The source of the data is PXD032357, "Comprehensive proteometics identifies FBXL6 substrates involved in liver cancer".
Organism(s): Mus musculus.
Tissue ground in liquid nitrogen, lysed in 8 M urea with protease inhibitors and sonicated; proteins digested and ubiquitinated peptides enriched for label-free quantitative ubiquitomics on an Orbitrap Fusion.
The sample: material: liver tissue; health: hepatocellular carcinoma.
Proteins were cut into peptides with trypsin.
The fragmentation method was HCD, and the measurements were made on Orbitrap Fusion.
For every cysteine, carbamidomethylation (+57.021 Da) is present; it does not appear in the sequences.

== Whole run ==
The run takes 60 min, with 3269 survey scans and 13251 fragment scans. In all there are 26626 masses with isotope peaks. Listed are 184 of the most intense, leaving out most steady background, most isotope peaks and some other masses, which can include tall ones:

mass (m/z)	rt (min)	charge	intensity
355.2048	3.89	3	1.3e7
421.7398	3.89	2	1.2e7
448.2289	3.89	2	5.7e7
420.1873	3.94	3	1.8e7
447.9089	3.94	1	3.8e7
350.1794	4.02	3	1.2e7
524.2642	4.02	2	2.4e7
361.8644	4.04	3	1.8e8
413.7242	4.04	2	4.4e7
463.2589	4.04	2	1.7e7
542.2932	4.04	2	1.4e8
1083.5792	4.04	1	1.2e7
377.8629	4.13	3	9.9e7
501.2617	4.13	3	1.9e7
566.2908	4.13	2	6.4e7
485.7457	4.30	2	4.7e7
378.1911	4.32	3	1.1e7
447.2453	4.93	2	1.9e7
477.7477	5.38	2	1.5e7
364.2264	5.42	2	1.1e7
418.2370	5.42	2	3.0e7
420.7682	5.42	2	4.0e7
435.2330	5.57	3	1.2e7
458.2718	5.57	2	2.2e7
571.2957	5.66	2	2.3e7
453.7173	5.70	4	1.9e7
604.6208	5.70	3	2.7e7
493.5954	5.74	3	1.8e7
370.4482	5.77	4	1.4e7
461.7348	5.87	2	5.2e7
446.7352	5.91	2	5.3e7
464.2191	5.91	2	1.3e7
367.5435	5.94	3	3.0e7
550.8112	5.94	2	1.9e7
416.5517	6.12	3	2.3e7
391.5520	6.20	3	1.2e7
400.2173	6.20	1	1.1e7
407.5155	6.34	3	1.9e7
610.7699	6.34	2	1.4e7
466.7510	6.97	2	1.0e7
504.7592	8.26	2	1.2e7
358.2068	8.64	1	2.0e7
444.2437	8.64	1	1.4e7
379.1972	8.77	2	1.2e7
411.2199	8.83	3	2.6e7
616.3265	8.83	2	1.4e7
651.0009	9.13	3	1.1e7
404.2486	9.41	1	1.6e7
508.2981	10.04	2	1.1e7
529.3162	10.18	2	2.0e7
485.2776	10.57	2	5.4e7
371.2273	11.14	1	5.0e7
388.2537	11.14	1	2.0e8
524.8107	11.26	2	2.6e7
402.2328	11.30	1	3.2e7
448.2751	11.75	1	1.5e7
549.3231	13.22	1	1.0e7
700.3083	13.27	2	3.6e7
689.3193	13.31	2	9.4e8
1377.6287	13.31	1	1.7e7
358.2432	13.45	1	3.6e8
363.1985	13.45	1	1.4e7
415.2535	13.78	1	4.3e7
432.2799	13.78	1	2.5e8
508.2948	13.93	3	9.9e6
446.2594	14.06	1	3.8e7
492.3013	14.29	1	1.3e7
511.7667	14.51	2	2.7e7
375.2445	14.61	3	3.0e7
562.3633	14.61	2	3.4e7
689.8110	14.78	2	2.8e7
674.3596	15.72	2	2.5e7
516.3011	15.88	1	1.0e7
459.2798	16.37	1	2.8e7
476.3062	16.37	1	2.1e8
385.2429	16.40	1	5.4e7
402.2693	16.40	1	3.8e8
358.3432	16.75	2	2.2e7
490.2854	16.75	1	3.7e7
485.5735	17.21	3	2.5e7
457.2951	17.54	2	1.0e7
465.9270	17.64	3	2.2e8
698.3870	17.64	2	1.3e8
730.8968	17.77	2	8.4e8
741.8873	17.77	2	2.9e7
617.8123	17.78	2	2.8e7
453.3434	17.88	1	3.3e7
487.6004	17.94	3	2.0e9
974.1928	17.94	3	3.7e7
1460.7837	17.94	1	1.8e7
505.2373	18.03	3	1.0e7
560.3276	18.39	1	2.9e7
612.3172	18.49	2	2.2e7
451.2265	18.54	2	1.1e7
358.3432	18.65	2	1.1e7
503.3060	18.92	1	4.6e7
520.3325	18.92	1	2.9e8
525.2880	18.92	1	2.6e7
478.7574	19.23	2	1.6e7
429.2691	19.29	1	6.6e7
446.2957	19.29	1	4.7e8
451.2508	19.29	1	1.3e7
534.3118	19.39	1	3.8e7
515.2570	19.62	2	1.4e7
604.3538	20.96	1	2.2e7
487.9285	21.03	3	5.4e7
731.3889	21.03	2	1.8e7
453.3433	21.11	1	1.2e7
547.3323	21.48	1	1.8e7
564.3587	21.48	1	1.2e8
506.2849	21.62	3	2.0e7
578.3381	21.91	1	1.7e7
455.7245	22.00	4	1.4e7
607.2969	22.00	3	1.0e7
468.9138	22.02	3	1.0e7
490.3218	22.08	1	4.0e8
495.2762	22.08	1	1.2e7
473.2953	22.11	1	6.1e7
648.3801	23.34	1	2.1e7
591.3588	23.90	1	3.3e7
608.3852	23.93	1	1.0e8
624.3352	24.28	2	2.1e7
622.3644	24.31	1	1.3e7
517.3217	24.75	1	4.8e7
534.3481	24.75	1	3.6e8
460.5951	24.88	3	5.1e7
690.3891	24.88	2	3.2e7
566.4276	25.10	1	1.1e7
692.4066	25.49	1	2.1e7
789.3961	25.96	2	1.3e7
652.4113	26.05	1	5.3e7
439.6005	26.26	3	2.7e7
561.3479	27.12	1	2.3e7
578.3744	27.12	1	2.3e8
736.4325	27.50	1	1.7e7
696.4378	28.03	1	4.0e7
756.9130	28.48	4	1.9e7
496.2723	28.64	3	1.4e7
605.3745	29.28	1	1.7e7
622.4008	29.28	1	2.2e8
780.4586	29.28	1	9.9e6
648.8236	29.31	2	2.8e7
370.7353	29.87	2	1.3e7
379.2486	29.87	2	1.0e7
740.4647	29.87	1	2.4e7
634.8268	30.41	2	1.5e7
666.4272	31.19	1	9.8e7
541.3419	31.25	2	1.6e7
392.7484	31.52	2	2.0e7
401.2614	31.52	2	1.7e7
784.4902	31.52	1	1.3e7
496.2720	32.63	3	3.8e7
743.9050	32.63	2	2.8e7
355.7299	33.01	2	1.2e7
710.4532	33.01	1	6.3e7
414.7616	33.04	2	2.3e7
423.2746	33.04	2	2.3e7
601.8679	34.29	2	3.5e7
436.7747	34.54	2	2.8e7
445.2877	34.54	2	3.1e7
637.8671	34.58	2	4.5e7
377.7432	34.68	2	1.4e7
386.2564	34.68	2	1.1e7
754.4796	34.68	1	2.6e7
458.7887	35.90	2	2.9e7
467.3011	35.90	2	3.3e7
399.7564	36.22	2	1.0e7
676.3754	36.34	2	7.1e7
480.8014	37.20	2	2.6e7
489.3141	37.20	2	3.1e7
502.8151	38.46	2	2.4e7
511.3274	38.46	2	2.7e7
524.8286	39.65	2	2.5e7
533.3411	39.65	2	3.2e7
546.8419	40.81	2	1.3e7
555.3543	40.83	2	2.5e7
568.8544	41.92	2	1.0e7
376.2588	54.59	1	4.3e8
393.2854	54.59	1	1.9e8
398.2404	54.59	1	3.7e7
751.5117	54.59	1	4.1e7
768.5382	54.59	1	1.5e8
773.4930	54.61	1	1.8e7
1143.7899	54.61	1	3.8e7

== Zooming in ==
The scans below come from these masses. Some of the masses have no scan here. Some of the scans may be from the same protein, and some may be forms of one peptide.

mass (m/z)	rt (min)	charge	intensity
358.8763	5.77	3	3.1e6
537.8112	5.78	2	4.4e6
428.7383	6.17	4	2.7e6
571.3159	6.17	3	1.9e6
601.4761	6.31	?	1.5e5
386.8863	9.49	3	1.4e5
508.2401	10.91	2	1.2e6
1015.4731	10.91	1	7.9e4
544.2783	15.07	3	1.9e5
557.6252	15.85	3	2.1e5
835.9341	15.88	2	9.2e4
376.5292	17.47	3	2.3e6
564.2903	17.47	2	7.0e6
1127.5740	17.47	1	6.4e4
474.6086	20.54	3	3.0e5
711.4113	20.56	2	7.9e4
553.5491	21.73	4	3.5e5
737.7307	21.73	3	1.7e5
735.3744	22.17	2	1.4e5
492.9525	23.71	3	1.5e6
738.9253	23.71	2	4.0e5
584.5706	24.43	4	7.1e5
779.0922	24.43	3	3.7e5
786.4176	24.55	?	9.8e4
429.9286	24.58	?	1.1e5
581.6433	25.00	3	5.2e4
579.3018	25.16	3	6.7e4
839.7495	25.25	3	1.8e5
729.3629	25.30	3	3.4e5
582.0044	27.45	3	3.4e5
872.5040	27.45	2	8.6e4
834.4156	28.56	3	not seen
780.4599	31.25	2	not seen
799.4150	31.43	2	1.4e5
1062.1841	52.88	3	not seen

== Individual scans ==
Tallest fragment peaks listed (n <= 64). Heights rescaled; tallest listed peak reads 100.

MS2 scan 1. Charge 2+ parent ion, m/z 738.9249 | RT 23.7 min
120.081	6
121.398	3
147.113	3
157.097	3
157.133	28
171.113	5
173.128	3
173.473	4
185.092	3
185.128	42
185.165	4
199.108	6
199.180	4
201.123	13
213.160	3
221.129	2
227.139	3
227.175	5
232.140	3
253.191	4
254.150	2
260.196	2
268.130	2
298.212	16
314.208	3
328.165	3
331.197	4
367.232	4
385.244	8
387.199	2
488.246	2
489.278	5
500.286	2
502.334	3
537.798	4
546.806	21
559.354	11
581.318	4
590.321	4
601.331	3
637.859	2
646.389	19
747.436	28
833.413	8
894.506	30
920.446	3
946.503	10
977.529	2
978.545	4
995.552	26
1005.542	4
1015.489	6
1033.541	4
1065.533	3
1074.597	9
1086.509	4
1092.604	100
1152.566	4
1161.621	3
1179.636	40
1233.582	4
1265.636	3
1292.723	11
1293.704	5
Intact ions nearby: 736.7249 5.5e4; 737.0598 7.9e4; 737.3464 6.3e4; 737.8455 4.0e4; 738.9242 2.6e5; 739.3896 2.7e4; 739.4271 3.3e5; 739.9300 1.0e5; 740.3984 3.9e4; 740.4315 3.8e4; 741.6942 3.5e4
Identified fragments:
y1 147.11
y2 260.20
y3 502.33
y4 559.35
y5 646.39
y6 747.44
y7 894.51
y8 995.55
y9 1092.60
y9 2+ 546.81
y10 1179.64
y10 2+ 590.32
y11 1292.72
b2 185.13
b3 298.21
b4 385.24
y8-H2O 2+ 489.28
y9-H2O 1074.60
y9-H2O 2+ 537.80
y10-H2O 1161.62
y10-H2O 2+ 581.32
y11-H2O 2+ 637.86
b4-H2O 367.23
a2 157.13
internal SP-CO 157.10
internal PT-CO 171.11
internal LS-CO 173.13
internal SP 185.09
internal PT 199.11
internal LL-CO 199.18
internal LS 201.12
internal LL 227.18
internal LLS 314.21
internal SGK(gg) 387.20
internal TSGK(gg) 488.25
internal SGK(gg)L 500.29
imm(F) 120.08
Peptide candidates:
1. ALLSPTFTSGK(gg)LK | very strong
From: Cytochrome P450 3A41 (Cyp3a41a, Q9JMA7) (or a close relative)

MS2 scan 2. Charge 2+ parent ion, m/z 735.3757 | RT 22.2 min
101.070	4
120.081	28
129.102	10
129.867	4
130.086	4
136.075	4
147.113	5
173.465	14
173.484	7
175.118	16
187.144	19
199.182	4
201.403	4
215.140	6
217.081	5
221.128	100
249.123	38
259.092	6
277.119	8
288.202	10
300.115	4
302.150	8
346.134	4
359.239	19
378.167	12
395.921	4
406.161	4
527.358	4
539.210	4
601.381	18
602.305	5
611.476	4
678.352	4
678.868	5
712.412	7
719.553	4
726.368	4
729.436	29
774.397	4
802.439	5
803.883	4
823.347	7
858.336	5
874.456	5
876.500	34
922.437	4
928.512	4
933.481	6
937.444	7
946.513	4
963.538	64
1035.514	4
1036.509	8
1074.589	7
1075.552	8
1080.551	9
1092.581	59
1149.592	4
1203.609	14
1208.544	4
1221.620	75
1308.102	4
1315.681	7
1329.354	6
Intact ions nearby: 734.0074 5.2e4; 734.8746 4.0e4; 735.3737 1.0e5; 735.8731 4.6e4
Identified fragments:
y1 175.12
y2 288.20
y3 359.24
y4 601.38
y5 729.44
y6 876.50
y7 963.54
y8 1092.58
y9 1221.62
b2 249.12
b3 378.17
y5-NH3 712.41
y7-NH3 946.51
y8-NH3 1075.55
y9-H2O 1203.61
y9-H2O 2+ 602.31
a2 221.13
parent-H2O 2+ 726.37
internal ES 217.08
internal EE 259.09
internal FE 277.12
internal FEE 406.16
imm(Q) 101.07
imm(F) 120.08
Peptide candidates:
1. TFEESFQK(gg)ALR | very strong
From: Carbamoyl-phosphate synthase [ammonia], mitochondrial (Cps1, Q8C196)

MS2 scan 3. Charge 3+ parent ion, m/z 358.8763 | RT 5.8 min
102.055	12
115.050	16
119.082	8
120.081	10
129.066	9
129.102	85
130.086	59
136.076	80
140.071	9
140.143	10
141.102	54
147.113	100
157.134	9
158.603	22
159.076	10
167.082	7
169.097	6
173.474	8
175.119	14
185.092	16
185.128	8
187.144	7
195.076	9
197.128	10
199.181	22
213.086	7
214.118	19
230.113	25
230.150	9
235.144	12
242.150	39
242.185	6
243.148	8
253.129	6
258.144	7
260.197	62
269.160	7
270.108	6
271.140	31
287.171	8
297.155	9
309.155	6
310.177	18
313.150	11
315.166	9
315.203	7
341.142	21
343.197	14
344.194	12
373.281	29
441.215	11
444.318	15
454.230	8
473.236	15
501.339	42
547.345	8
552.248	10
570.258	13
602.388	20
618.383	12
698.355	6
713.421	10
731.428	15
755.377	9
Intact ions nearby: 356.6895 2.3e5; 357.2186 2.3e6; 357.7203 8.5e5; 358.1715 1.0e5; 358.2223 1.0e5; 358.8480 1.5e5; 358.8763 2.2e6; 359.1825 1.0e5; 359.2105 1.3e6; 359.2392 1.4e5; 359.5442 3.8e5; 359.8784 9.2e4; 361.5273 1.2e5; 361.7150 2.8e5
Identified fragments:
y1 147.11
y2 260.20
y3 373.28
y3 2+ 187.14
y4 444.32
y5 501.34
y6 602.39
y7 731.43
b2 344.19
b3 473.24
y1-H2O 129.10
y1-NH3 130.09
y2-H2O 242.19
y7-H2O 713.42
internal TGA 230.11
internal GAL 242.15
internal TGAL 343.20
imm(E) 102.06
Peptide candidates:
1. TK(gg)ETGALIK | very strong
From: ATP-binding cassette sub-family C member 3 (Abcc3, B2RX12)

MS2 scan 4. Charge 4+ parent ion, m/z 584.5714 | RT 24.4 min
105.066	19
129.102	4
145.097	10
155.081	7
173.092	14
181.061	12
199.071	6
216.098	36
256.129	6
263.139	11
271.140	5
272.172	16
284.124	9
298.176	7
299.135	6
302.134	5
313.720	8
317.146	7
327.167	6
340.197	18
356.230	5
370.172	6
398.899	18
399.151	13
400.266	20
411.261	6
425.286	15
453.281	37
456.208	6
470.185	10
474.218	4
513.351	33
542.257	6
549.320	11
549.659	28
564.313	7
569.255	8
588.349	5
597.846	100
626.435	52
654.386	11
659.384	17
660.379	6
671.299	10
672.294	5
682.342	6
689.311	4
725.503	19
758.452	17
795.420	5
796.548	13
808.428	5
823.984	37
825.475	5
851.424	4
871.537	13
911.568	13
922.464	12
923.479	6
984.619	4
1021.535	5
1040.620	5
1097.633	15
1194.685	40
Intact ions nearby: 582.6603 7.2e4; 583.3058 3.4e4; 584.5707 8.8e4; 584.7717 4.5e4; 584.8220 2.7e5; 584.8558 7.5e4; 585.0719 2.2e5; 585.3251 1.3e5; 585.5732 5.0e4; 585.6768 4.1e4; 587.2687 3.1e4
Identified fragments:
y2 272.17
y3 400.27
y4 513.35
y5 626.44
y5 2+ 313.72
y6 725.50
y7 796.55
y8 911.57
y9 1040.62
y10 1097.63
y10 2+ 549.32
y11 1194.69
y11 2+ 597.85
y11 3+ 398.90
y12 2+ 654.39
y14 2+ 823.98
y14 3+ 549.66
b2 216.10
b3 317.15
b7 689.31
b2-NH3 199.07
b3-H2O 299.14
b4-H2O 370.17
b6-H2O 542.26
b7-H2O 671.30
internal TA-CO 145.10
internal PG 155.08
internal TA 173.09
internal PGE 284.12
internal TAE 302.13
internal PK(gg) 340.20
internal K(gg)I 356.23
internal PGED 399.15
internal PK(gg)I 453.28
internal PGEDA 470.19
internal PGEDAV 569.26
Peptide candidates:
1. SQTATAEPK(gg)IPGEDAVLLKPR | very strong
From: ATP-binding cassette sub-family C member 3 (Abcc3, B2RX12)

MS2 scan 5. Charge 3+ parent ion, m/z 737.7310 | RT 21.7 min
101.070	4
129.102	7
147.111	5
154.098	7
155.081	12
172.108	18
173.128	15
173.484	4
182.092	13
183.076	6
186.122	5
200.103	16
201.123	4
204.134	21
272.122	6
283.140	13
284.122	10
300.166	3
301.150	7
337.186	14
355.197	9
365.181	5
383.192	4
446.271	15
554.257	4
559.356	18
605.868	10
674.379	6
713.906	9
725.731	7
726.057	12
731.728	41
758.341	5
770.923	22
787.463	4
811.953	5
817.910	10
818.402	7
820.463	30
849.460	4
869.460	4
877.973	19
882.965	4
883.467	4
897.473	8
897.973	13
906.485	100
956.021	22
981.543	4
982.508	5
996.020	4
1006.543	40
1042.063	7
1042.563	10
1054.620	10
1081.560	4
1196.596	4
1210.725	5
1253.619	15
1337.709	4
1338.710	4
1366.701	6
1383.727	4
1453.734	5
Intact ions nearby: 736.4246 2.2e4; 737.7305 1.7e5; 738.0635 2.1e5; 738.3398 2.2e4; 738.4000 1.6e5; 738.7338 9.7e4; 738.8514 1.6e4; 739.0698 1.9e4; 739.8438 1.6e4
Identified fragments:
y1 147.11
y2 204.13
y3 446.27
y4 559.36
y5 674.38
y6 787.46
y9 1054.62
y10 1210.73
y10 2+ 605.87
y12 2+ 713.91
y13 2+ 770.92
y14 2+ 820.46
y15 2+ 877.97
y16 2+ 906.49
y17 2+ 956.02
y18 2+ 1006.54
y19 2+ 1042.06
b2 200.10
b3 301.15
b17 2+ 883.47
y1-H2O 129.10
y2-H2O 186.12
y14-NH3 2+ 811.95
y15-NH3 2+ 869.46
y16-H2O 2+ 897.47
y16-NH3 2+ 897.97
b2-H2O 182.09
b2-NH3 183.08
b3-H2O 283.14
b3-NH3 284.12
b4-NH3 383.19
b6-H2O 554.26
b16-H2O 2+ 817.91
b16-NH3 2+ 818.40
b18-NH3 2+ 996.02
a1 101.07
a2 172.11
parent-H2O 3+ 731.73
internal PG 155.08
internal TV-CO 173.13
internal TV 201.12
internal VGD 272.12
internal K(gg)G 300.17
y19 2+ iso1 1042.56
Peptide candidates:
1. QATVGDVNTDRPGLLDLK(gg)GK | very strong
From: Acyl-CoA-binding protein (Dbi, P31786)

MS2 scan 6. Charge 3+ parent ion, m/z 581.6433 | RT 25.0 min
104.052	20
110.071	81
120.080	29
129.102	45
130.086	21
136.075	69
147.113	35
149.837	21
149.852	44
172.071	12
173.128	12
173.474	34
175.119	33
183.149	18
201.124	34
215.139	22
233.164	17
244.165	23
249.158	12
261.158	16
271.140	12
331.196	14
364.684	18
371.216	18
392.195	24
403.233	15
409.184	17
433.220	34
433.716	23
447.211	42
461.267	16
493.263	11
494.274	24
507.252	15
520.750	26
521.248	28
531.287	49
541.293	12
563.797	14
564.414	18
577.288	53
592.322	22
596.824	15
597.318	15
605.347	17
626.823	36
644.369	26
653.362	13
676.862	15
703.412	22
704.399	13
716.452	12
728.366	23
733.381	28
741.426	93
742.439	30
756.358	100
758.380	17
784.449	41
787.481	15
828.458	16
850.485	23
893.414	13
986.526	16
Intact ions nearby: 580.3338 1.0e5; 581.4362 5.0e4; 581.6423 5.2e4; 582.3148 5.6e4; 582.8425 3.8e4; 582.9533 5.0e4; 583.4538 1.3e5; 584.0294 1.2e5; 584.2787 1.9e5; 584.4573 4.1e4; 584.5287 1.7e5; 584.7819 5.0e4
Identified fragments:
y1 175.12
y3 403.23
y4 531.29
y5 644.37
y6 741.43
y6 2+ 371.22
y7 828.46
y9 986.53
b2 172.07
b3 271.14
imm(M) 104.05
Peptide candidates:
1. NGVK(gg)IMGTSPLQIDR | very strong
From: Carbamoyl-phosphate synthase [ammonia], mitochondrial (Cps1, Q8C196)

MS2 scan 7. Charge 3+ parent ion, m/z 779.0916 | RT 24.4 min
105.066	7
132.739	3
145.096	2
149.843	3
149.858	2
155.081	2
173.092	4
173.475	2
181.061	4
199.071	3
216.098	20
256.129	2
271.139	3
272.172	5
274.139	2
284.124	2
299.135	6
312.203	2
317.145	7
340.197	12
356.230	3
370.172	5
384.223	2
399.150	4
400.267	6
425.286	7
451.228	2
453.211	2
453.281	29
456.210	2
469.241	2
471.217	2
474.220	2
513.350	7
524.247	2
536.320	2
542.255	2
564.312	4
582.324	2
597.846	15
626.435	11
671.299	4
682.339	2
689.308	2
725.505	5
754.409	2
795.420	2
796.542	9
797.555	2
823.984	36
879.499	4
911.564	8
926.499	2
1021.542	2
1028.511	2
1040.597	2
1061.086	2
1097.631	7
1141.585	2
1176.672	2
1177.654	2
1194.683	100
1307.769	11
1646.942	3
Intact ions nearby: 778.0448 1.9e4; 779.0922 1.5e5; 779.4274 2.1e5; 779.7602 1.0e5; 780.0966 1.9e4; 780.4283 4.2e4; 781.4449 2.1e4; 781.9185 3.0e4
The same neutral mass as scan 4, in a different charge state and at about the same time. Shared peaks include that scan's y5, y6, y7, y8, y10, y11, y11 2+ and y14 2+.
Identified fragments:
y2 272.17
y3 400.27
y4 513.35
y5 626.44
y6 725.51
y7 796.54
y8 911.56
y10 1097.63
y11 1194.68
y11 2+ 597.85
y12 1307.77
y14 2+ 823.98
b2 216.10
b3 317.15
b7 689.31
b10 1141.59
y11-H2O 1176.67
y11-NH3 1177.65
y15-H2O 2+ 879.50
b2-NH3 199.07
b3-H2O 299.14
b4-H2O 370.17
b5-H2O 471.22
b6-H2O 542.26
b7-H2O 671.30
internal TA-CO 145.10
internal PG 155.08
internal TA 173.09
internal TAT-H2O 256.13
internal TAT 274.14
internal PGE 284.12
internal PK(gg)-CO 312.20
internal PK(gg) 340.20
internal K(gg)I 356.23
internal PGED 399.15
internal EPK(gg)-H2O 451.23
internal PK(gg)I 453.28
internal EPK(gg) 469.24
internal EPK(gg)I 582.32
Peptide candidates:
1. SQTATAEPK(gg)IPGEDAVLLKPR | very strong
From: ATP-binding cassette sub-family C member 3 (Abcc3, B2RX12)

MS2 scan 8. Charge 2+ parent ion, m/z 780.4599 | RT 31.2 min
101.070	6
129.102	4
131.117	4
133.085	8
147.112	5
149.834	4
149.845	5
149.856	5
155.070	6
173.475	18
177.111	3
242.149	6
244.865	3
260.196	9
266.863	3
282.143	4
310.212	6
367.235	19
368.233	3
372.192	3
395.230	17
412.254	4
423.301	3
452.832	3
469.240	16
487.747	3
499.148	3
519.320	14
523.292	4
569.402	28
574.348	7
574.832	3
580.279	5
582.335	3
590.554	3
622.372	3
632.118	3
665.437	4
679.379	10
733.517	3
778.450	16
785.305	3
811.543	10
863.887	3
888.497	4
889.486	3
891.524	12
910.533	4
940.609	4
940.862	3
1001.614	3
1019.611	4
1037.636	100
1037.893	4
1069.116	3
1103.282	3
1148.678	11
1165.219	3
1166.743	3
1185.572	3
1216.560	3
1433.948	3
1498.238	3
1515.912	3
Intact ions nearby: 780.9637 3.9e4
Identified fragments:
y1 147.11
y2 260.20
y5 569.40
y6 811.54
y8 1037.64
y8 2+ 519.32
b3 282.14
b4 395.23
b5 523.29
y1-H2O 129.10
y8-H2O 1019.61
y9-NH3 1148.68
y9-H2O 2+ 574.35
y9-NH3 2+ 574.83
b8-NH3 2+ 487.75
a4 367.24
internal LQ 242.15
internal PIV 310.21
internal GLLQ 412.25
internal PEK(gg) 469.24
internal PEK(gg)PI 679.38
internal PEK(gg)PIV 778.45
imm(Q) 101.07
Peptide candidates:
1. (pyro)-QGLLQPEK(gg)PIVLK | weak
2. (pyro)-QGILQPEK(gg)PIVLK | weak
From: Cytochrome P450 3A41 (Cyp3a41a, Q9JMA7) (or a close relative)

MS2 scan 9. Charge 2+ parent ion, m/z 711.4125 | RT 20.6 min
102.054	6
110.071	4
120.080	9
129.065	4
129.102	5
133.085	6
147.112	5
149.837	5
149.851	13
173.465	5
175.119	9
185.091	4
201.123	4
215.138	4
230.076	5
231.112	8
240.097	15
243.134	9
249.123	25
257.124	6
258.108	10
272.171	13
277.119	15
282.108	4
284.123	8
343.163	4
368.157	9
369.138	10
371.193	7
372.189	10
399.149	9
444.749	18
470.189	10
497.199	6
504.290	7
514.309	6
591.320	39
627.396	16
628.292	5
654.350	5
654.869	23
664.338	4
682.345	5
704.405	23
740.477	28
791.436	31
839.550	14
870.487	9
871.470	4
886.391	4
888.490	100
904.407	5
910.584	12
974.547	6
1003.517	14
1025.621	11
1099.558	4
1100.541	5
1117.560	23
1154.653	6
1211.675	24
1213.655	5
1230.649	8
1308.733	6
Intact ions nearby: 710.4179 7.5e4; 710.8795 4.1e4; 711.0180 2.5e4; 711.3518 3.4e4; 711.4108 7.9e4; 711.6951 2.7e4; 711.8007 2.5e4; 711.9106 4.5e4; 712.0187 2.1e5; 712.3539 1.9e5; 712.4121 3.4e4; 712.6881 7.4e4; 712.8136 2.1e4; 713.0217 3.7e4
Identified fragments:
y1 175.12
y2 272.17
y3 514.31
y4 627.40
y5 740.48
y6 839.55
y7 910.58
y8 1025.62
y9 1154.65
y10 1211.68
y11 1308.73
y11 2+ 654.87
b7 682.35
b7-H2O 664.34
a7 654.35
internal PGE 284.12
internal PGED 399.15
internal PGEDA 470.19
imm(E) 102.05
Peptide candidates:
1. IPGEDAVLLK(gg)PR | very strong
From: ATP-binding cassette sub-family C member 3 (Abcc3, B2RX12)

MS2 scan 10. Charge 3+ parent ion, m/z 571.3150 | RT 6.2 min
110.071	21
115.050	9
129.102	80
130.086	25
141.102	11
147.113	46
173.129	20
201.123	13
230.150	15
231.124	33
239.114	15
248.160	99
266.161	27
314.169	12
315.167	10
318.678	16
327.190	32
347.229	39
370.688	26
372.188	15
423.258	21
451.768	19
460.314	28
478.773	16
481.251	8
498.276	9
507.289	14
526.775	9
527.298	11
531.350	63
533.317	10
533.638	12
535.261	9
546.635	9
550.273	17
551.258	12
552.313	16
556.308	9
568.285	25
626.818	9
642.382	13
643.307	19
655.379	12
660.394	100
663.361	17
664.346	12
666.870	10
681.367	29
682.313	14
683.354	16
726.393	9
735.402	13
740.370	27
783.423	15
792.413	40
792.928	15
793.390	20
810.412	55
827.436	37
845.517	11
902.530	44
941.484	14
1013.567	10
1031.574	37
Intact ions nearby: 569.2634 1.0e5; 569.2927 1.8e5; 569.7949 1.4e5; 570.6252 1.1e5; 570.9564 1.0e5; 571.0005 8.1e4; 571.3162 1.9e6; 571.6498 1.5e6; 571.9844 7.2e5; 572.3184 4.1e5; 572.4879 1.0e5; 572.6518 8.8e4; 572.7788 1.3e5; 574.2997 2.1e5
Identified fragments:
y1 147.11
y2 248.16
y3 347.23
y4 460.31
y5 531.35
y6 660.39
y7 902.53
y7 2+ 451.77
y8 1031.57
b2 266.16
b4 481.25
b5 568.29
b6 681.37
b7 810.41
b8 2+ 526.78
b10 2+ 626.82
b11 2+ 683.35
b13 2+ 783.42
y1-H2O 129.10
y1-NH3 130.09
y2-H2O 230.15
y6-H2O 642.38
y8-H2O 1013.57
y8-H2O 2+ 507.29
b5-H2O 550.27
b5-NH3 551.26
b6-H2O 663.36
b6-NH3 664.35
b7-NH3 793.39
internal SL-CO 173.13
internal SL 201.12
internal HT 239.11
internal EAL 314.17
internal NSL 315.17
internal EK(gg) 372.19
internal K(gg)EAL 556.31
imm(H) 110.07
Peptide candidates:
1. KHTNSLEK(gg)EALVTK | very strong
From: ATP-binding cassette sub-family C member 3 (Abcc3, B2RX12)

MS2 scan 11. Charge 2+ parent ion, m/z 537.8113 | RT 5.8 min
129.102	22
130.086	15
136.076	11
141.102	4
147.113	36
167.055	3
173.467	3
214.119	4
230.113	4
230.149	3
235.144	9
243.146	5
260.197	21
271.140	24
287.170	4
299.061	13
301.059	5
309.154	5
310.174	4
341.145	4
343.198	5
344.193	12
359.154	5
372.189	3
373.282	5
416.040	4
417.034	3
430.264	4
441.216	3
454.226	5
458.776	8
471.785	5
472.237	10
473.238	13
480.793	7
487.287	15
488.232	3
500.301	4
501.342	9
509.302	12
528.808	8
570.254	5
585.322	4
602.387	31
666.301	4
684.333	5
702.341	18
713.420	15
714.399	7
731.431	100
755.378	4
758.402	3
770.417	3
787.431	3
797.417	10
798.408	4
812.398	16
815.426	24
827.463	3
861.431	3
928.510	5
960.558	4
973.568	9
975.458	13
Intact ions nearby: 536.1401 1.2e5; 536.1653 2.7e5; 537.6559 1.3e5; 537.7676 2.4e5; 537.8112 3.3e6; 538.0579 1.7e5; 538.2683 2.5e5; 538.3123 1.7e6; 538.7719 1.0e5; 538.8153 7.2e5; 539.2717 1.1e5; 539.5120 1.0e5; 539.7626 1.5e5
The same neutral mass as scan 3, in a different charge state and at about the same time. Recurring here: that scan's b2, b3, y1, y2, y3, y5, y6 and y7.
Identified fragments:
y1 147.11
y2 260.20
y3 373.28
y5 501.34
y6 602.39
y7 731.43
y8 973.57
y8 2+ 487.29
b2 344.19
b3 473.24
b6 702.34
b7 815.43
b8 928.51
y1-H2O 129.10
y1-NH3 130.09
y7-H2O 713.42
y7-NH3 714.40
b6-H2O 684.33
b7-H2O 797.42
a7 787.43
parent-H2O 2+ 528.81
internal TGA 230.11
internal TGAL 343.20
internal ETGA 359.15
internal K(gg)E 372.19
Peptide candidates:
1. TK(gg)ETGALIK | very strong
From: ATP-binding cassette sub-family C member 3 (Abcc3, B2RX12)

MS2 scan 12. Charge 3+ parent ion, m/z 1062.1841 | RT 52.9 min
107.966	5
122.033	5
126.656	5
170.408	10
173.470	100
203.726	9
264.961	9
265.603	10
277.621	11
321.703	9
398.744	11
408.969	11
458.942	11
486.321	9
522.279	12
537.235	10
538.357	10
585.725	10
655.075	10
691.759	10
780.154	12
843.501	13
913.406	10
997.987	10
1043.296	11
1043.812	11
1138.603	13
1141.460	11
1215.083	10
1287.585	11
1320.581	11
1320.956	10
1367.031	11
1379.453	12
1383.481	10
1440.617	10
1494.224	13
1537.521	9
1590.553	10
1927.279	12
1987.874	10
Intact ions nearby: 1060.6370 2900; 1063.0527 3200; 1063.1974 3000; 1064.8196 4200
Identified fragments: no assignments
Peptide candidates: unassigned

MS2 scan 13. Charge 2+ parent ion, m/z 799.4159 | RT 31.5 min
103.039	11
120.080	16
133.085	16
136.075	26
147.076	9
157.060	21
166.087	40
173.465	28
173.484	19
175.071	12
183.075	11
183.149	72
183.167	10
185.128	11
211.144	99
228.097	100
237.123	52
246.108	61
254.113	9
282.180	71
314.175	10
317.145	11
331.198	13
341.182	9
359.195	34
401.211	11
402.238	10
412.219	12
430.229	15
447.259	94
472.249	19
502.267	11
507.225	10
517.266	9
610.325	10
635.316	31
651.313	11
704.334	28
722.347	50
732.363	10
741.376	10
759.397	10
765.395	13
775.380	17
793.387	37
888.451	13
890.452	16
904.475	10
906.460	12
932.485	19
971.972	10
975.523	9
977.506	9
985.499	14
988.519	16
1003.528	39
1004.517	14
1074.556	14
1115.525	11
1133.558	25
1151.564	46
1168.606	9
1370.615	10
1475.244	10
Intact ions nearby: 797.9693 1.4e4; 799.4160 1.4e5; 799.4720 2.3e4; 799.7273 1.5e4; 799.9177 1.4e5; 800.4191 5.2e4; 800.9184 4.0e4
Identified fragments:
y1 166.09
y2 237.12
y4 447.26
y5 610.33
y10 1168.61
b2 175.07
b3 246.11
b4 359.20
b5 430.23
b6 517.27
b7 759.40
b10 988.52
b11 1151.56
b2-H2O 157.06
b3-H2O 228.10
b4-H2O 341.18
b5-H2O 412.22
b7-H2O 741.38
b11-H2O 1133.56
a2 147.08
a4 331.20
internal PL-CO 183.15
internal AL 185.13
internal PL 211.14
internal PLA 282.18
internal ASK(gg)A 472.25
imm(F) 120.08
imm(Y) 136.08
Peptide candidates:
1. SSALASK(gg)ATGYPLAF | very strong
From: Carbamoyl-phosphate synthase [ammonia], mitochondrial (Cps1, Q8C196)

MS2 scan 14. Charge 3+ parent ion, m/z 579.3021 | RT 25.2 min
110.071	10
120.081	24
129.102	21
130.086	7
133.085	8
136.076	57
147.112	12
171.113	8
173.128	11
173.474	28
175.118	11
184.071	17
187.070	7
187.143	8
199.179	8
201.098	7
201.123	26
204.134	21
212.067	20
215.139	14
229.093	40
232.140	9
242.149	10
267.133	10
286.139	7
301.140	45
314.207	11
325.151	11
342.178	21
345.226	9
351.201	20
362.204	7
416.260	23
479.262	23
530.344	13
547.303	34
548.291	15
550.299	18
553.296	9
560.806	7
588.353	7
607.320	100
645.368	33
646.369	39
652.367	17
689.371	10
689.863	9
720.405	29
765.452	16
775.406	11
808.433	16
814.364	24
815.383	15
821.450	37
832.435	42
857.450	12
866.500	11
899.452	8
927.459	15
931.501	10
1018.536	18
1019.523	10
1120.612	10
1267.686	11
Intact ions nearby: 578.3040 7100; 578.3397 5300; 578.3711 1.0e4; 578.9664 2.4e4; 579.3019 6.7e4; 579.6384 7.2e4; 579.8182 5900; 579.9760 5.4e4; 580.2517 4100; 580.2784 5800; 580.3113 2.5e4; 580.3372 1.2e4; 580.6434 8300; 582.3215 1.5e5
Identified fragments:
y1 175.12
y2 232.14
y3 345.23
y4 416.26
y5 547.30
y6 646.37
y7 775.41
y8 832.44
y9 931.50
y10 1018.54
b2 171.11
Peptide candidates:
1. IGSSMK(gg)SVGEVMAIGR | strong
From: Carbamoyl-phosphate synthase [ammonia], mitochondrial (Cps1, Q8C196)

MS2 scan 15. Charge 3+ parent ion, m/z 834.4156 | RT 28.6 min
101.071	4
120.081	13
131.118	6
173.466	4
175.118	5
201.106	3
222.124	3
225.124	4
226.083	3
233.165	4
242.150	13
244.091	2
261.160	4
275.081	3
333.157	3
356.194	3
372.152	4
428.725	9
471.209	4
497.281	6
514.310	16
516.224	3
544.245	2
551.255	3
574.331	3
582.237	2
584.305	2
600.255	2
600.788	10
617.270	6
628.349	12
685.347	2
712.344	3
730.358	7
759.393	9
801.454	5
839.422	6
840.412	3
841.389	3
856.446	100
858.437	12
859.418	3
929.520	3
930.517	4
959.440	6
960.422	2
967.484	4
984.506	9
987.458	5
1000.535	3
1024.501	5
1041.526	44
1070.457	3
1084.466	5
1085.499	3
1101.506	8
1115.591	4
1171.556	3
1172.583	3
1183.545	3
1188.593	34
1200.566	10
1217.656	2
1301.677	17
Identified fragments:
y1 175.12
y3 514.31
y4 628.35
y5 759.39
y6 856.45
y6 2+ 428.73
y7 984.51
y8 1041.53
y9 1188.59
y10 1301.68
b2 242.15
b3 356.19
b4 516.22
b5 617.27
b6 730.36
b8 987.46
b9 1101.51
b10 1200.57
y3-NH3 497.28
y6-NH3 839.42
y7-NH3 967.48
y8-NH3 1024.50
b2-NH3 225.12
b6-H2O 712.34
b7-H2O 840.41
b7-NH3 841.39
b9-NH3 1084.47
b10-NH3 1183.55
internal EN-H2O 226.08
internal LF-CO 233.17
internal EN 244.09
internal LF 261.16
internal NC 275.08
internal FGQ 333.16
internal QEN 372.15
imm(Q) 101.07
imm(F) 120.08
Peptide candidates:
1. IQNCTLQENVLFGQPMNPK(gg)R | very strong
From: ATP-binding cassette sub-family C member 3 (Abcc3, B2RX12)

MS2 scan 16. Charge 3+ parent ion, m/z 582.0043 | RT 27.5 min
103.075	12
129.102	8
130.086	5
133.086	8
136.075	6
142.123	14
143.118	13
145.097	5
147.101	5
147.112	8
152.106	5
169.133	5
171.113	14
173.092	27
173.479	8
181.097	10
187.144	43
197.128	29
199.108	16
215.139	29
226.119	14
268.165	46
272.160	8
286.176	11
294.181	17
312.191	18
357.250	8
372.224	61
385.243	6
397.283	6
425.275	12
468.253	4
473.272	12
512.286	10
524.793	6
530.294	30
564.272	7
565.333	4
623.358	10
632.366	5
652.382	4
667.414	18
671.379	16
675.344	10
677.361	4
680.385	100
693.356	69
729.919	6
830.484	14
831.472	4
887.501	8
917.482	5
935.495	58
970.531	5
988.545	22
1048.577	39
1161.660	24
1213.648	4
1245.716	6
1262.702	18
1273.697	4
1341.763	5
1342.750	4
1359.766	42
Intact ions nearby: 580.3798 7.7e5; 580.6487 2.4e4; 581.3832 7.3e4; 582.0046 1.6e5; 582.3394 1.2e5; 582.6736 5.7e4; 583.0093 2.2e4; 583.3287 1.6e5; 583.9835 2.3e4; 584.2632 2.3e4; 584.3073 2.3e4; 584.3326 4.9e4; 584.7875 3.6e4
Identified fragments:
y1 147.11
y3 372.22
y4 473.27
y5 530.29
y6 693.36
y7 935.50
y7 2+ 468.25
y8 1048.58
y8 2+ 524.79
y9 1161.66
y10 1262.70
y11 1359.77
y11 2+ 680.39
y12 2+ 729.92
b2 215.14
b3 286.18
b4 385.24
y1-H2O 129.10
y1-NH3 130.09
y5-H2O 512.29
y6-H2O 675.34
y7-H2O 917.48
y11-H2O 1341.76
y11-H2O 2+ 671.38
b2-H2O 197.13
b3-H2O 268.17
b6-H2O 565.33
a2 187.14
a4 357.25
internal AV-CO 143.12
internal TA-CO 145.10
internal AV 171.11
internal TA 173.09
internal PT-H2O 181.10
internal PT 199.11
internal PQ 226.12
internal TAV 272.16
internal PTL-H2O 294.18
internal PTL 312.19
internal PTLL 425.28
internal PTLLK(gg) 667.41
imm(Y) 136.08
Peptide candidates:
1. ITAVPTLLK(gg)YGTPQK | very strong
From: Thioredoxin domain-containing protein 17 (Txndc17, Q9CQM5)

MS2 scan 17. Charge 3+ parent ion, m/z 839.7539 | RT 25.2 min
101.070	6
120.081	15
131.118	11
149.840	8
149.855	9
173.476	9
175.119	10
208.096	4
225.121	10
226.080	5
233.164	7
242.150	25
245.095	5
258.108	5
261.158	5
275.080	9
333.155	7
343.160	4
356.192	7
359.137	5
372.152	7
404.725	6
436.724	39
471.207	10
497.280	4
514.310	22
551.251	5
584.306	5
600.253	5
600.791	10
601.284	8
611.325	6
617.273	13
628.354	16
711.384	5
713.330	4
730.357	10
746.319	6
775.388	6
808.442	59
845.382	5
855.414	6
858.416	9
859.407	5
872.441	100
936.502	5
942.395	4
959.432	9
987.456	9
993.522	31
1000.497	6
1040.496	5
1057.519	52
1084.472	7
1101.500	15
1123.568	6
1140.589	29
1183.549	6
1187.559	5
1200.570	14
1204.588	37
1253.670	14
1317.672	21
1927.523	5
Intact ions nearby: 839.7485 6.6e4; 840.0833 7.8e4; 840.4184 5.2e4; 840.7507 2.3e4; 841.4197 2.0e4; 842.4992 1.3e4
Compared with scan 15, this peptide measures about 16.01 Da heavier. Shared peaks include that scan's b5, b6, b8, b9, b10, y1, y3 and y4. Moved by the same mass, divided by the ion's charge: that scan's y6 to 872.44, y6 2+ to 436.72, y8 to 1057.52, y9 to 1204.59, y10 to 1317.67.
Identified fragments:
y1 175.12
y3 514.31
y4 628.35
y5 775.39
y6 872.44
y6 2+ 436.72
y7 1000.50
y8 1057.52
y9 1204.59
y10 1317.67
b2 242.15
b3 356.19
b5 617.27
b6 730.36
b7 858.42
b8 987.46
b9 1101.50
b10 1200.57
y3-NH3 497.28
y4-NH3 611.33
y6-CH4SO 808.44
y6-NH3 855.41
y6-CH4SO 2+ 404.73
y7-CH4SO 936.50
y8-CH4SO 993.52
y8-NH3 1040.50
y9-CH4SO 1140.59
y9-NH3 1187.56
y10-CH4SO 1253.67
b2-NH3 225.12
b6-NH3 713.33
b9-NH3 1084.47
b10-NH3 1183.55
internal LF-CO 233.16
internal PM(ox) 245.10
internal QE 258.11
internal LF 261.16
internal NC 275.08
internal FGQ 333.16
internal ENV 343.16
internal PM(ox)N 359.14
internal QEN 372.15
imm(Q) 101.07
imm(F) 120.08
Peptide candidates:
1. IQNCTLQENVLFGQPM(ox)NPK(gg)R | strong
From: ATP-binding cassette sub-family C member 3 (Abcc3, B2RX12)

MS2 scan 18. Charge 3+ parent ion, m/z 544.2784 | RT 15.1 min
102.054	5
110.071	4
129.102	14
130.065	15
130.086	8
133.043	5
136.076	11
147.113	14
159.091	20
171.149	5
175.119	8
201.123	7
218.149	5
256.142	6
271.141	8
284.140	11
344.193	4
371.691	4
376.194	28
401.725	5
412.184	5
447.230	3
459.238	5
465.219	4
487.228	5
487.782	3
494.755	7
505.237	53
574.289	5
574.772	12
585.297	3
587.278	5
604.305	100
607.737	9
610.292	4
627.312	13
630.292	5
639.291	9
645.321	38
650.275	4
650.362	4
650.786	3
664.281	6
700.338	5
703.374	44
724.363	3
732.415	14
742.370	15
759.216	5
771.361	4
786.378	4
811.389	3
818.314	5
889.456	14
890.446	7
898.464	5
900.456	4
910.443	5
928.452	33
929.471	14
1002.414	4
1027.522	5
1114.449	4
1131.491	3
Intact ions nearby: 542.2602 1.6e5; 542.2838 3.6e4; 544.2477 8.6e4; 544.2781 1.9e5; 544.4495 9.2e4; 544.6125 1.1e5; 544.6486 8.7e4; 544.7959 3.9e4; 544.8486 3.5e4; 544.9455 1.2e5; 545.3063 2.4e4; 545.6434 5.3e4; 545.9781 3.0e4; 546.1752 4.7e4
Identified fragments:
y1 175.12
y3 376.19
y4 505.24
y5 604.31
y6 703.37
y7 889.46
b2 344.19
b4 574.29
b5 645.32
b6 742.37
b6 2+ 371.69
b7 928.45
b8 1027.52
y4-H2O 487.23
y5-NH3 587.28
b5-H2O 627.31
b6-H2O 724.36
b7-H2O 910.44
a7 900.46
internal PW 284.14
imm(E) 102.05
imm(W) 159.09
Peptide candidates:
1. TK(gg)TEAPWVVESNR | very strong
From: ATP-binding cassette sub-family C member 3 (Abcc3, B2RX12)

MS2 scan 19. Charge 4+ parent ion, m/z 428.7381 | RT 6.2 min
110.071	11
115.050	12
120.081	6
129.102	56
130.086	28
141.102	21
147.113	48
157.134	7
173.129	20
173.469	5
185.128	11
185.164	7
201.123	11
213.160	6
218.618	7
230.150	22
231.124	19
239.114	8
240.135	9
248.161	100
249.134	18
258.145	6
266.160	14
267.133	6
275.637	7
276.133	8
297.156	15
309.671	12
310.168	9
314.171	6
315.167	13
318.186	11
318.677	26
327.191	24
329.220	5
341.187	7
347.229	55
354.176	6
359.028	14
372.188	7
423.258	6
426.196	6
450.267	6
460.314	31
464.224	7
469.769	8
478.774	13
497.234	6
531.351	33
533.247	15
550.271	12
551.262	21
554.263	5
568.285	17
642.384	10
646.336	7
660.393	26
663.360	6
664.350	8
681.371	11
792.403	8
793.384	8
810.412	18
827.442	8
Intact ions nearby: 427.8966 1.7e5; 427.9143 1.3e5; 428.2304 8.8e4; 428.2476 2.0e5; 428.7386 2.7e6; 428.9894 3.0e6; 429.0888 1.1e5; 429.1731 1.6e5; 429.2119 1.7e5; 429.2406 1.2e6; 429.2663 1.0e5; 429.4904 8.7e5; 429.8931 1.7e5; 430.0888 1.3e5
The same neutral mass as scan 10, in a different charge state and at about the same time. Recurring here: scan 10's b6, b7, y1, y2, y3, y4, y5 and y6.
Identified fragments:
y1 147.11
y2 248.16
y3 347.23
y4 460.31
y5 531.35
y6 660.39
b2 266.16
b5 568.29
b6 681.37
b6 2+ 341.19
b7 810.41
y1-H2O 129.10
y1-NH3 130.09
y2-H2O 230.15
y3-H2O 329.22
y6-H2O 642.38
b2-NH3 249.13
b4-NH3 464.22
b5-H2O 550.27
b5-NH3 551.26
b5-H2O 2+ 275.64
b5-NH3 2+ 276.13
b6-H2O 663.36
b7-H2O 792.40
b7-NH3 793.38
internal AL-CO 157.13
internal SL-CO 173.13
internal AL 185.13
internal LV-CO 185.16
internal SL 201.12
internal LV 213.16
internal HT 239.11
internal NSL-H2O 297.16
internal EAL 314.17
internal NSL 315.17
internal EK(gg)-H2O 354.18
internal EK(gg) 372.19
imm(H) 110.07
Peptide candidates:
1. KHTNSLEK(gg)EALVTK | very strong
From: ATP-binding cassette sub-family C member 3 (Abcc3, B2RX12)

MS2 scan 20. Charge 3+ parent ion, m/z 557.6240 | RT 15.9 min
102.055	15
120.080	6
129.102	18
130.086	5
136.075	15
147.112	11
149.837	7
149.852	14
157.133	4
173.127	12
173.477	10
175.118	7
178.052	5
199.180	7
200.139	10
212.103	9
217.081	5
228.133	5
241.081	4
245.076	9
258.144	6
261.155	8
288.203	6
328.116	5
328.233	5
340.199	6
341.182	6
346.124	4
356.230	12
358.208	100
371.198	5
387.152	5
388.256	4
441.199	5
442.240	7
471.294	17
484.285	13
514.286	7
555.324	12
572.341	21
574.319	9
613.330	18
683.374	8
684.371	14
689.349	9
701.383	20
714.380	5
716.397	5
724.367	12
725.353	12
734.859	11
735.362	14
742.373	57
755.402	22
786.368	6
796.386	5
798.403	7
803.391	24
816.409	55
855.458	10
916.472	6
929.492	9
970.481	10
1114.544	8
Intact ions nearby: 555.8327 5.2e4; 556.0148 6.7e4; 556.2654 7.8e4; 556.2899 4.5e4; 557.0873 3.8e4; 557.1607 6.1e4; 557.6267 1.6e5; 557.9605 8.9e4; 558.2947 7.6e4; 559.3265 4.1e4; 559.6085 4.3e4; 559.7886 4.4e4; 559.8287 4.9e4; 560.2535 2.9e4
Identified fragments:
y1 147.11
y2 261.16
y3 358.21
y4 471.29
y5 572.34
y6 701.38
y7 816.41
y8 929.49
b2 356.23
b3 484.29
b4 613.33
b5 742.37
b6 855.46
b7 970.48
y1-H2O 129.10
y1-NH3 130.09
y3-H2O 340.20
y3-NH3 341.18
y6-H2O 683.37
y7-H2O 798.40
b5-H2O 724.37
b5-NH3 725.35
a2 328.23
a5 714.38
internal PN 212.10
internal DE-CO 217.08
internal DE 245.08
internal DET-H2O 328.12
internal DET 346.12
internal QEE 387.15
imm(E) 102.06
Peptide candidates:
1. K(gg)LQEEIDETLPNK | very strong
From: Cytochrome P450 3A41 (Cyp3a41a, Q9JMA7)

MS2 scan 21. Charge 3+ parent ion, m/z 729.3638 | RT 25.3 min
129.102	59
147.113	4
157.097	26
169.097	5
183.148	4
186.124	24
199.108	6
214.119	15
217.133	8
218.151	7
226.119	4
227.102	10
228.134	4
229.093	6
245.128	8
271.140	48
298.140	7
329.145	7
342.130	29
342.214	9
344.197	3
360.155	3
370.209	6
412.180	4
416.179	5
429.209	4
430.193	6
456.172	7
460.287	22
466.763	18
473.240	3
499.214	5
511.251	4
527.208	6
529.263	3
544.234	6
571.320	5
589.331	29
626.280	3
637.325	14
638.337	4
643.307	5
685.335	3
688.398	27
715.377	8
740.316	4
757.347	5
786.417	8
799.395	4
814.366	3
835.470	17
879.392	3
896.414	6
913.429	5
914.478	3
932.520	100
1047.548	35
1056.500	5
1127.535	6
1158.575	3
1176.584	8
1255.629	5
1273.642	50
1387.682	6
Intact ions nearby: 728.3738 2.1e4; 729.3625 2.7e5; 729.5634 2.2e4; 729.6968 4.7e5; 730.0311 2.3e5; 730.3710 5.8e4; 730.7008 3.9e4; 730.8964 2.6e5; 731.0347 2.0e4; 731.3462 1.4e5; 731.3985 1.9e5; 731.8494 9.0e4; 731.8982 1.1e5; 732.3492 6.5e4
Identified fragments:
y1 147.11
y2 218.15
y3 460.29
y4 589.33
y5 688.40
y6 835.47
y7 932.52
y7 2+ 466.76
y8 1047.55
y9 1176.58
y10 1273.64
y10 2+ 637.33
y11 1387.68
b2 157.10
b3 271.14
b4 370.21
b8 799.40
b9 913.43
y4-H2O 571.32
y9-H2O 1158.58
y10-H2O 1255.63
y11-H2O 2+ 685.34
b9-NH3 896.41
a2 129.10
a4 342.21
internal VN-CO 186.12
internal PE-CO 199.11
internal VN 214.12
internal PF-CO 217.13
internal PE 227.10
internal LN 228.13
internal NN 229.09
internal PF 245.13
internal NVD 329.15
internal PED 342.13
internal PFV 344.20
internal DPF 360.16
internal NVDS 416.18
internal SLNN 429.21
internal DSLN 430.19
internal NPED 456.17
internal PFVE 473.24
internal PFVEK(gg) 715.38
internal PFVEK(gg)A 786.42
Peptide candidates:
1. GVNVDSLNNPEDPFVEK(gg)AK | very strong
From: Cytochrome P450 3A41 (Cyp3a41a, Q9JMA7) (or a close relative)

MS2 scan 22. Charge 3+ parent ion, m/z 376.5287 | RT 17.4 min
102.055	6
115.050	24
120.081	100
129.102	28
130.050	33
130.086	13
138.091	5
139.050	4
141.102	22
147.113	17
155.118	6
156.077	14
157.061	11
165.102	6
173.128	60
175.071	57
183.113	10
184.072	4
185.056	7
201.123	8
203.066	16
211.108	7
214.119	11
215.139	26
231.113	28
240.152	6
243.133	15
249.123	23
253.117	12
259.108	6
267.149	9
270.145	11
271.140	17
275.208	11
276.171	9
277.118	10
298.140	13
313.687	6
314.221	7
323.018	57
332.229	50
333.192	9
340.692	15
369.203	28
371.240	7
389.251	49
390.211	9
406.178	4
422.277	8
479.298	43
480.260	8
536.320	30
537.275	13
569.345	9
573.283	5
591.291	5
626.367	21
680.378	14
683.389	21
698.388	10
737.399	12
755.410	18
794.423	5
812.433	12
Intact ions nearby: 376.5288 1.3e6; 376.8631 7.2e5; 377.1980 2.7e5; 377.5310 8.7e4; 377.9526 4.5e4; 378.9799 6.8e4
Identified fragments:
y1 147.11
y2 389.25
y3 536.32
y4 683.39
y5 812.43
b2 203.07
y1-H2O 129.10
y1-NH3 130.09
y2-H2O 371.24
y5-H2O 794.42
b2-H2O 185.06
b3-H2O 298.14
a2 175.07
internal IEFF 537.28
imm(E) 102.06
imm(F) 120.08
Peptide candidates:
1. DSIEFFK(gg)K | very strong
From: Cytochrome P450 3A41 (Cyp3a41a, Q9JMA7) (or a close relative)

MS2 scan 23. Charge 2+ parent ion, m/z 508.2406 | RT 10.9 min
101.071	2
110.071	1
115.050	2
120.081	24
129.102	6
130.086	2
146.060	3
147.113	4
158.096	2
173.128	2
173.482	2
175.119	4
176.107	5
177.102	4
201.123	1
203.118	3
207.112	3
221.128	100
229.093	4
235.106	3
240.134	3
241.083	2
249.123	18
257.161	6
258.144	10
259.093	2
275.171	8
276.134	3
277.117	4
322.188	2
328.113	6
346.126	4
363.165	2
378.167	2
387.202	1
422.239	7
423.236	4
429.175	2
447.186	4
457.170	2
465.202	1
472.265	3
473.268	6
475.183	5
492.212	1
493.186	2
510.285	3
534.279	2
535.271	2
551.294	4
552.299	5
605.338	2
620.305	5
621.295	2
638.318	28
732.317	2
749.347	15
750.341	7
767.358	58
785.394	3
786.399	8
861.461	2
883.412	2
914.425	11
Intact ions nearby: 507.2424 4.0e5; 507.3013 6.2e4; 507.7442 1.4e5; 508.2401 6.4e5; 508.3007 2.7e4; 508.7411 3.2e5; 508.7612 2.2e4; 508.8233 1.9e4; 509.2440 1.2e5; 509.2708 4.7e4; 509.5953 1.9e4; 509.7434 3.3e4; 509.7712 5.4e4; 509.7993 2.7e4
Compared with scan 2, this peptide measures about 454.27 Da lighter. Recurring here: scan 2's b2 and b3. Moved by the same mass: scan 2's y4 to 147.11 (y1 here), y5 to 275.17 (y2 here), y6 to 422.24 (y3 here), y8 to 638.32 (y5 here), y9 to 767.36 (y6 here).
Identified fragments:
y1 147.11
y2 275.17
y3 422.24
y5 638.32
y6 767.36
y7 914.43
b2 249.12
b3 378.17
y1-H2O 129.10
y1-NH3 130.09
y2-H2O 257.16
y2-NH3 258.14
y5-H2O 620.31
y6-H2O 749.35
a2 221.13
internal SF-CO 207.11
internal SF 235.11
internal EE-H2O 241.08
internal EE 259.09
internal FQ 276.13
internal FE 277.12
internal EES-H2O 328.11
internal EES 346.13
internal SFQ 363.17
internal ESFQ 492.21
imm(Q) 101.07
imm(F) 120.08
Peptide candidates:
1. TFEESFQK | very strong
From: Carbamoyl-phosphate synthase [ammonia], mitochondrial (Cps1, Q8C196)

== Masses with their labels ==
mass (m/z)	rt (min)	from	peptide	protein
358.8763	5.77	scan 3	TK(gg)ETGALIK	Abcc3
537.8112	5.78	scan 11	TK(gg)ETGALIK	Abcc3
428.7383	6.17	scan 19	KHTNSLEK(gg)EALVTK	Abcc3
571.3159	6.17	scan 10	KHTNSLEK(gg)EALVTK	Abcc3
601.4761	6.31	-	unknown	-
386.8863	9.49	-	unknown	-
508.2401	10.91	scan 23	TFEESFQK	Cps1
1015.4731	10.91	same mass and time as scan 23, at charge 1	TFEESFQK	Cps1
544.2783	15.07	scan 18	TK(gg)TEAPWVVESNR	Abcc3
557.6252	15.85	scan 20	K(gg)LQEEIDETLPNK	Cyp3a41a
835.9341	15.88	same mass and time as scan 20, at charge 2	K(gg)LQEEIDETLPNK	Cyp3a41a
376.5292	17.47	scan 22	DSIEFFK(gg)K	Cyp3a41a (or a close relative)
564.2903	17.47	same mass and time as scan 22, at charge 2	DSIEFFK(gg)K	Cyp3a41a (or a close relative)
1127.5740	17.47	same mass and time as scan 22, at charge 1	DSIEFFK(gg)K	Cyp3a41a (or a close relative)
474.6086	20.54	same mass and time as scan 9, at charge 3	IPGEDAVLLK(gg)PR	Abcc3
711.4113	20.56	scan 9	IPGEDAVLLK(gg)PR	Abcc3
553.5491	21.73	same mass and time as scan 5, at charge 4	QATVGDVNTDRPGLLDLK(gg)GK	Dbi
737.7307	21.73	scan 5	QATVGDVNTDRPGLLDLK(gg)GK	Dbi
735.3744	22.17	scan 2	TFEESFQK(gg)ALR	Cps1
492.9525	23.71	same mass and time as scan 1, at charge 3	ALLSPTFTSGK(gg)LK	Cyp3a41a (or a close relative)
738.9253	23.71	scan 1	ALLSPTFTSGK(gg)LK	Cyp3a41a (or a close relative)
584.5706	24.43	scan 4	SQTATAEPK(gg)IPGEDAVLLKPR	Abcc3
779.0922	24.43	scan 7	SQTATAEPK(gg)IPGEDAVLLKPR	Abcc3
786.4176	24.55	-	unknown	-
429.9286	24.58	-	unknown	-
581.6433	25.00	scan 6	NGVK(gg)IMGTSPLQIDR	Cps1
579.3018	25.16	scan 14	IGSSMK(gg)SVGEVMAIGR	Cps1
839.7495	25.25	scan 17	IQNCTLQENVLFGQPM(ox)NPK(gg)R	Abcc3
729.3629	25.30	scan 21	GVNVDSLNNPEDPFVEK(gg)AK	Cyp3a41a (or a close relative)
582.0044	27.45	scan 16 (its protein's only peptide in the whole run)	ITAVPTLLK(gg)YGTPQK	Txndc17 (rests on one peptide)
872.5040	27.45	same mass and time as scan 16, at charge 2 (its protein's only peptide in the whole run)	ITAVPTLLK(gg)YGTPQK	Txndc17 (rests on one peptide)
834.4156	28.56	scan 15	IQNCTLQENVLFGQPMNPK(gg)R	Abcc3
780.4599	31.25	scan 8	(pyro)-QGLLQPEK(gg)PIVLK (I or L uncertain)	Cyp3a41a (or a close relative)
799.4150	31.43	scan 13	SSALASK(gg)ATGYPLAF	Cps1
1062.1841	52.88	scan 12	unknown	-

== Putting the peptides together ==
- Scans 1, 8, 20, 21 and 22: 5 peptides of Cytochrome P450 3A41 (Cyp3a41a, Q9JMA7). These scans cover residues 131-143, 190-208, 244-251, 331-343 and 481-493 of its 504 residues. 4 of the peptides could also come from a close relative.
- Scans 2, 6, 13, 14 and 23: 5 peptides of Carbamoyl-phosphate synthase [ammonia], mitochondrial (Cps1, Q8C196). These scans cover residues 722-736, 788-814 and 1071-1085 of its 1500 residues.
- Scans 3, 4, 7, 9, 10, 11, 15, 17, 18 and 19: 6 peptides of ATP-binding cassette sub-family C member 3 (Abcc3, B2RX12). These scans cover residues 270-290, 699-718, 919-941 and 1262-1274 of its 1523 residues.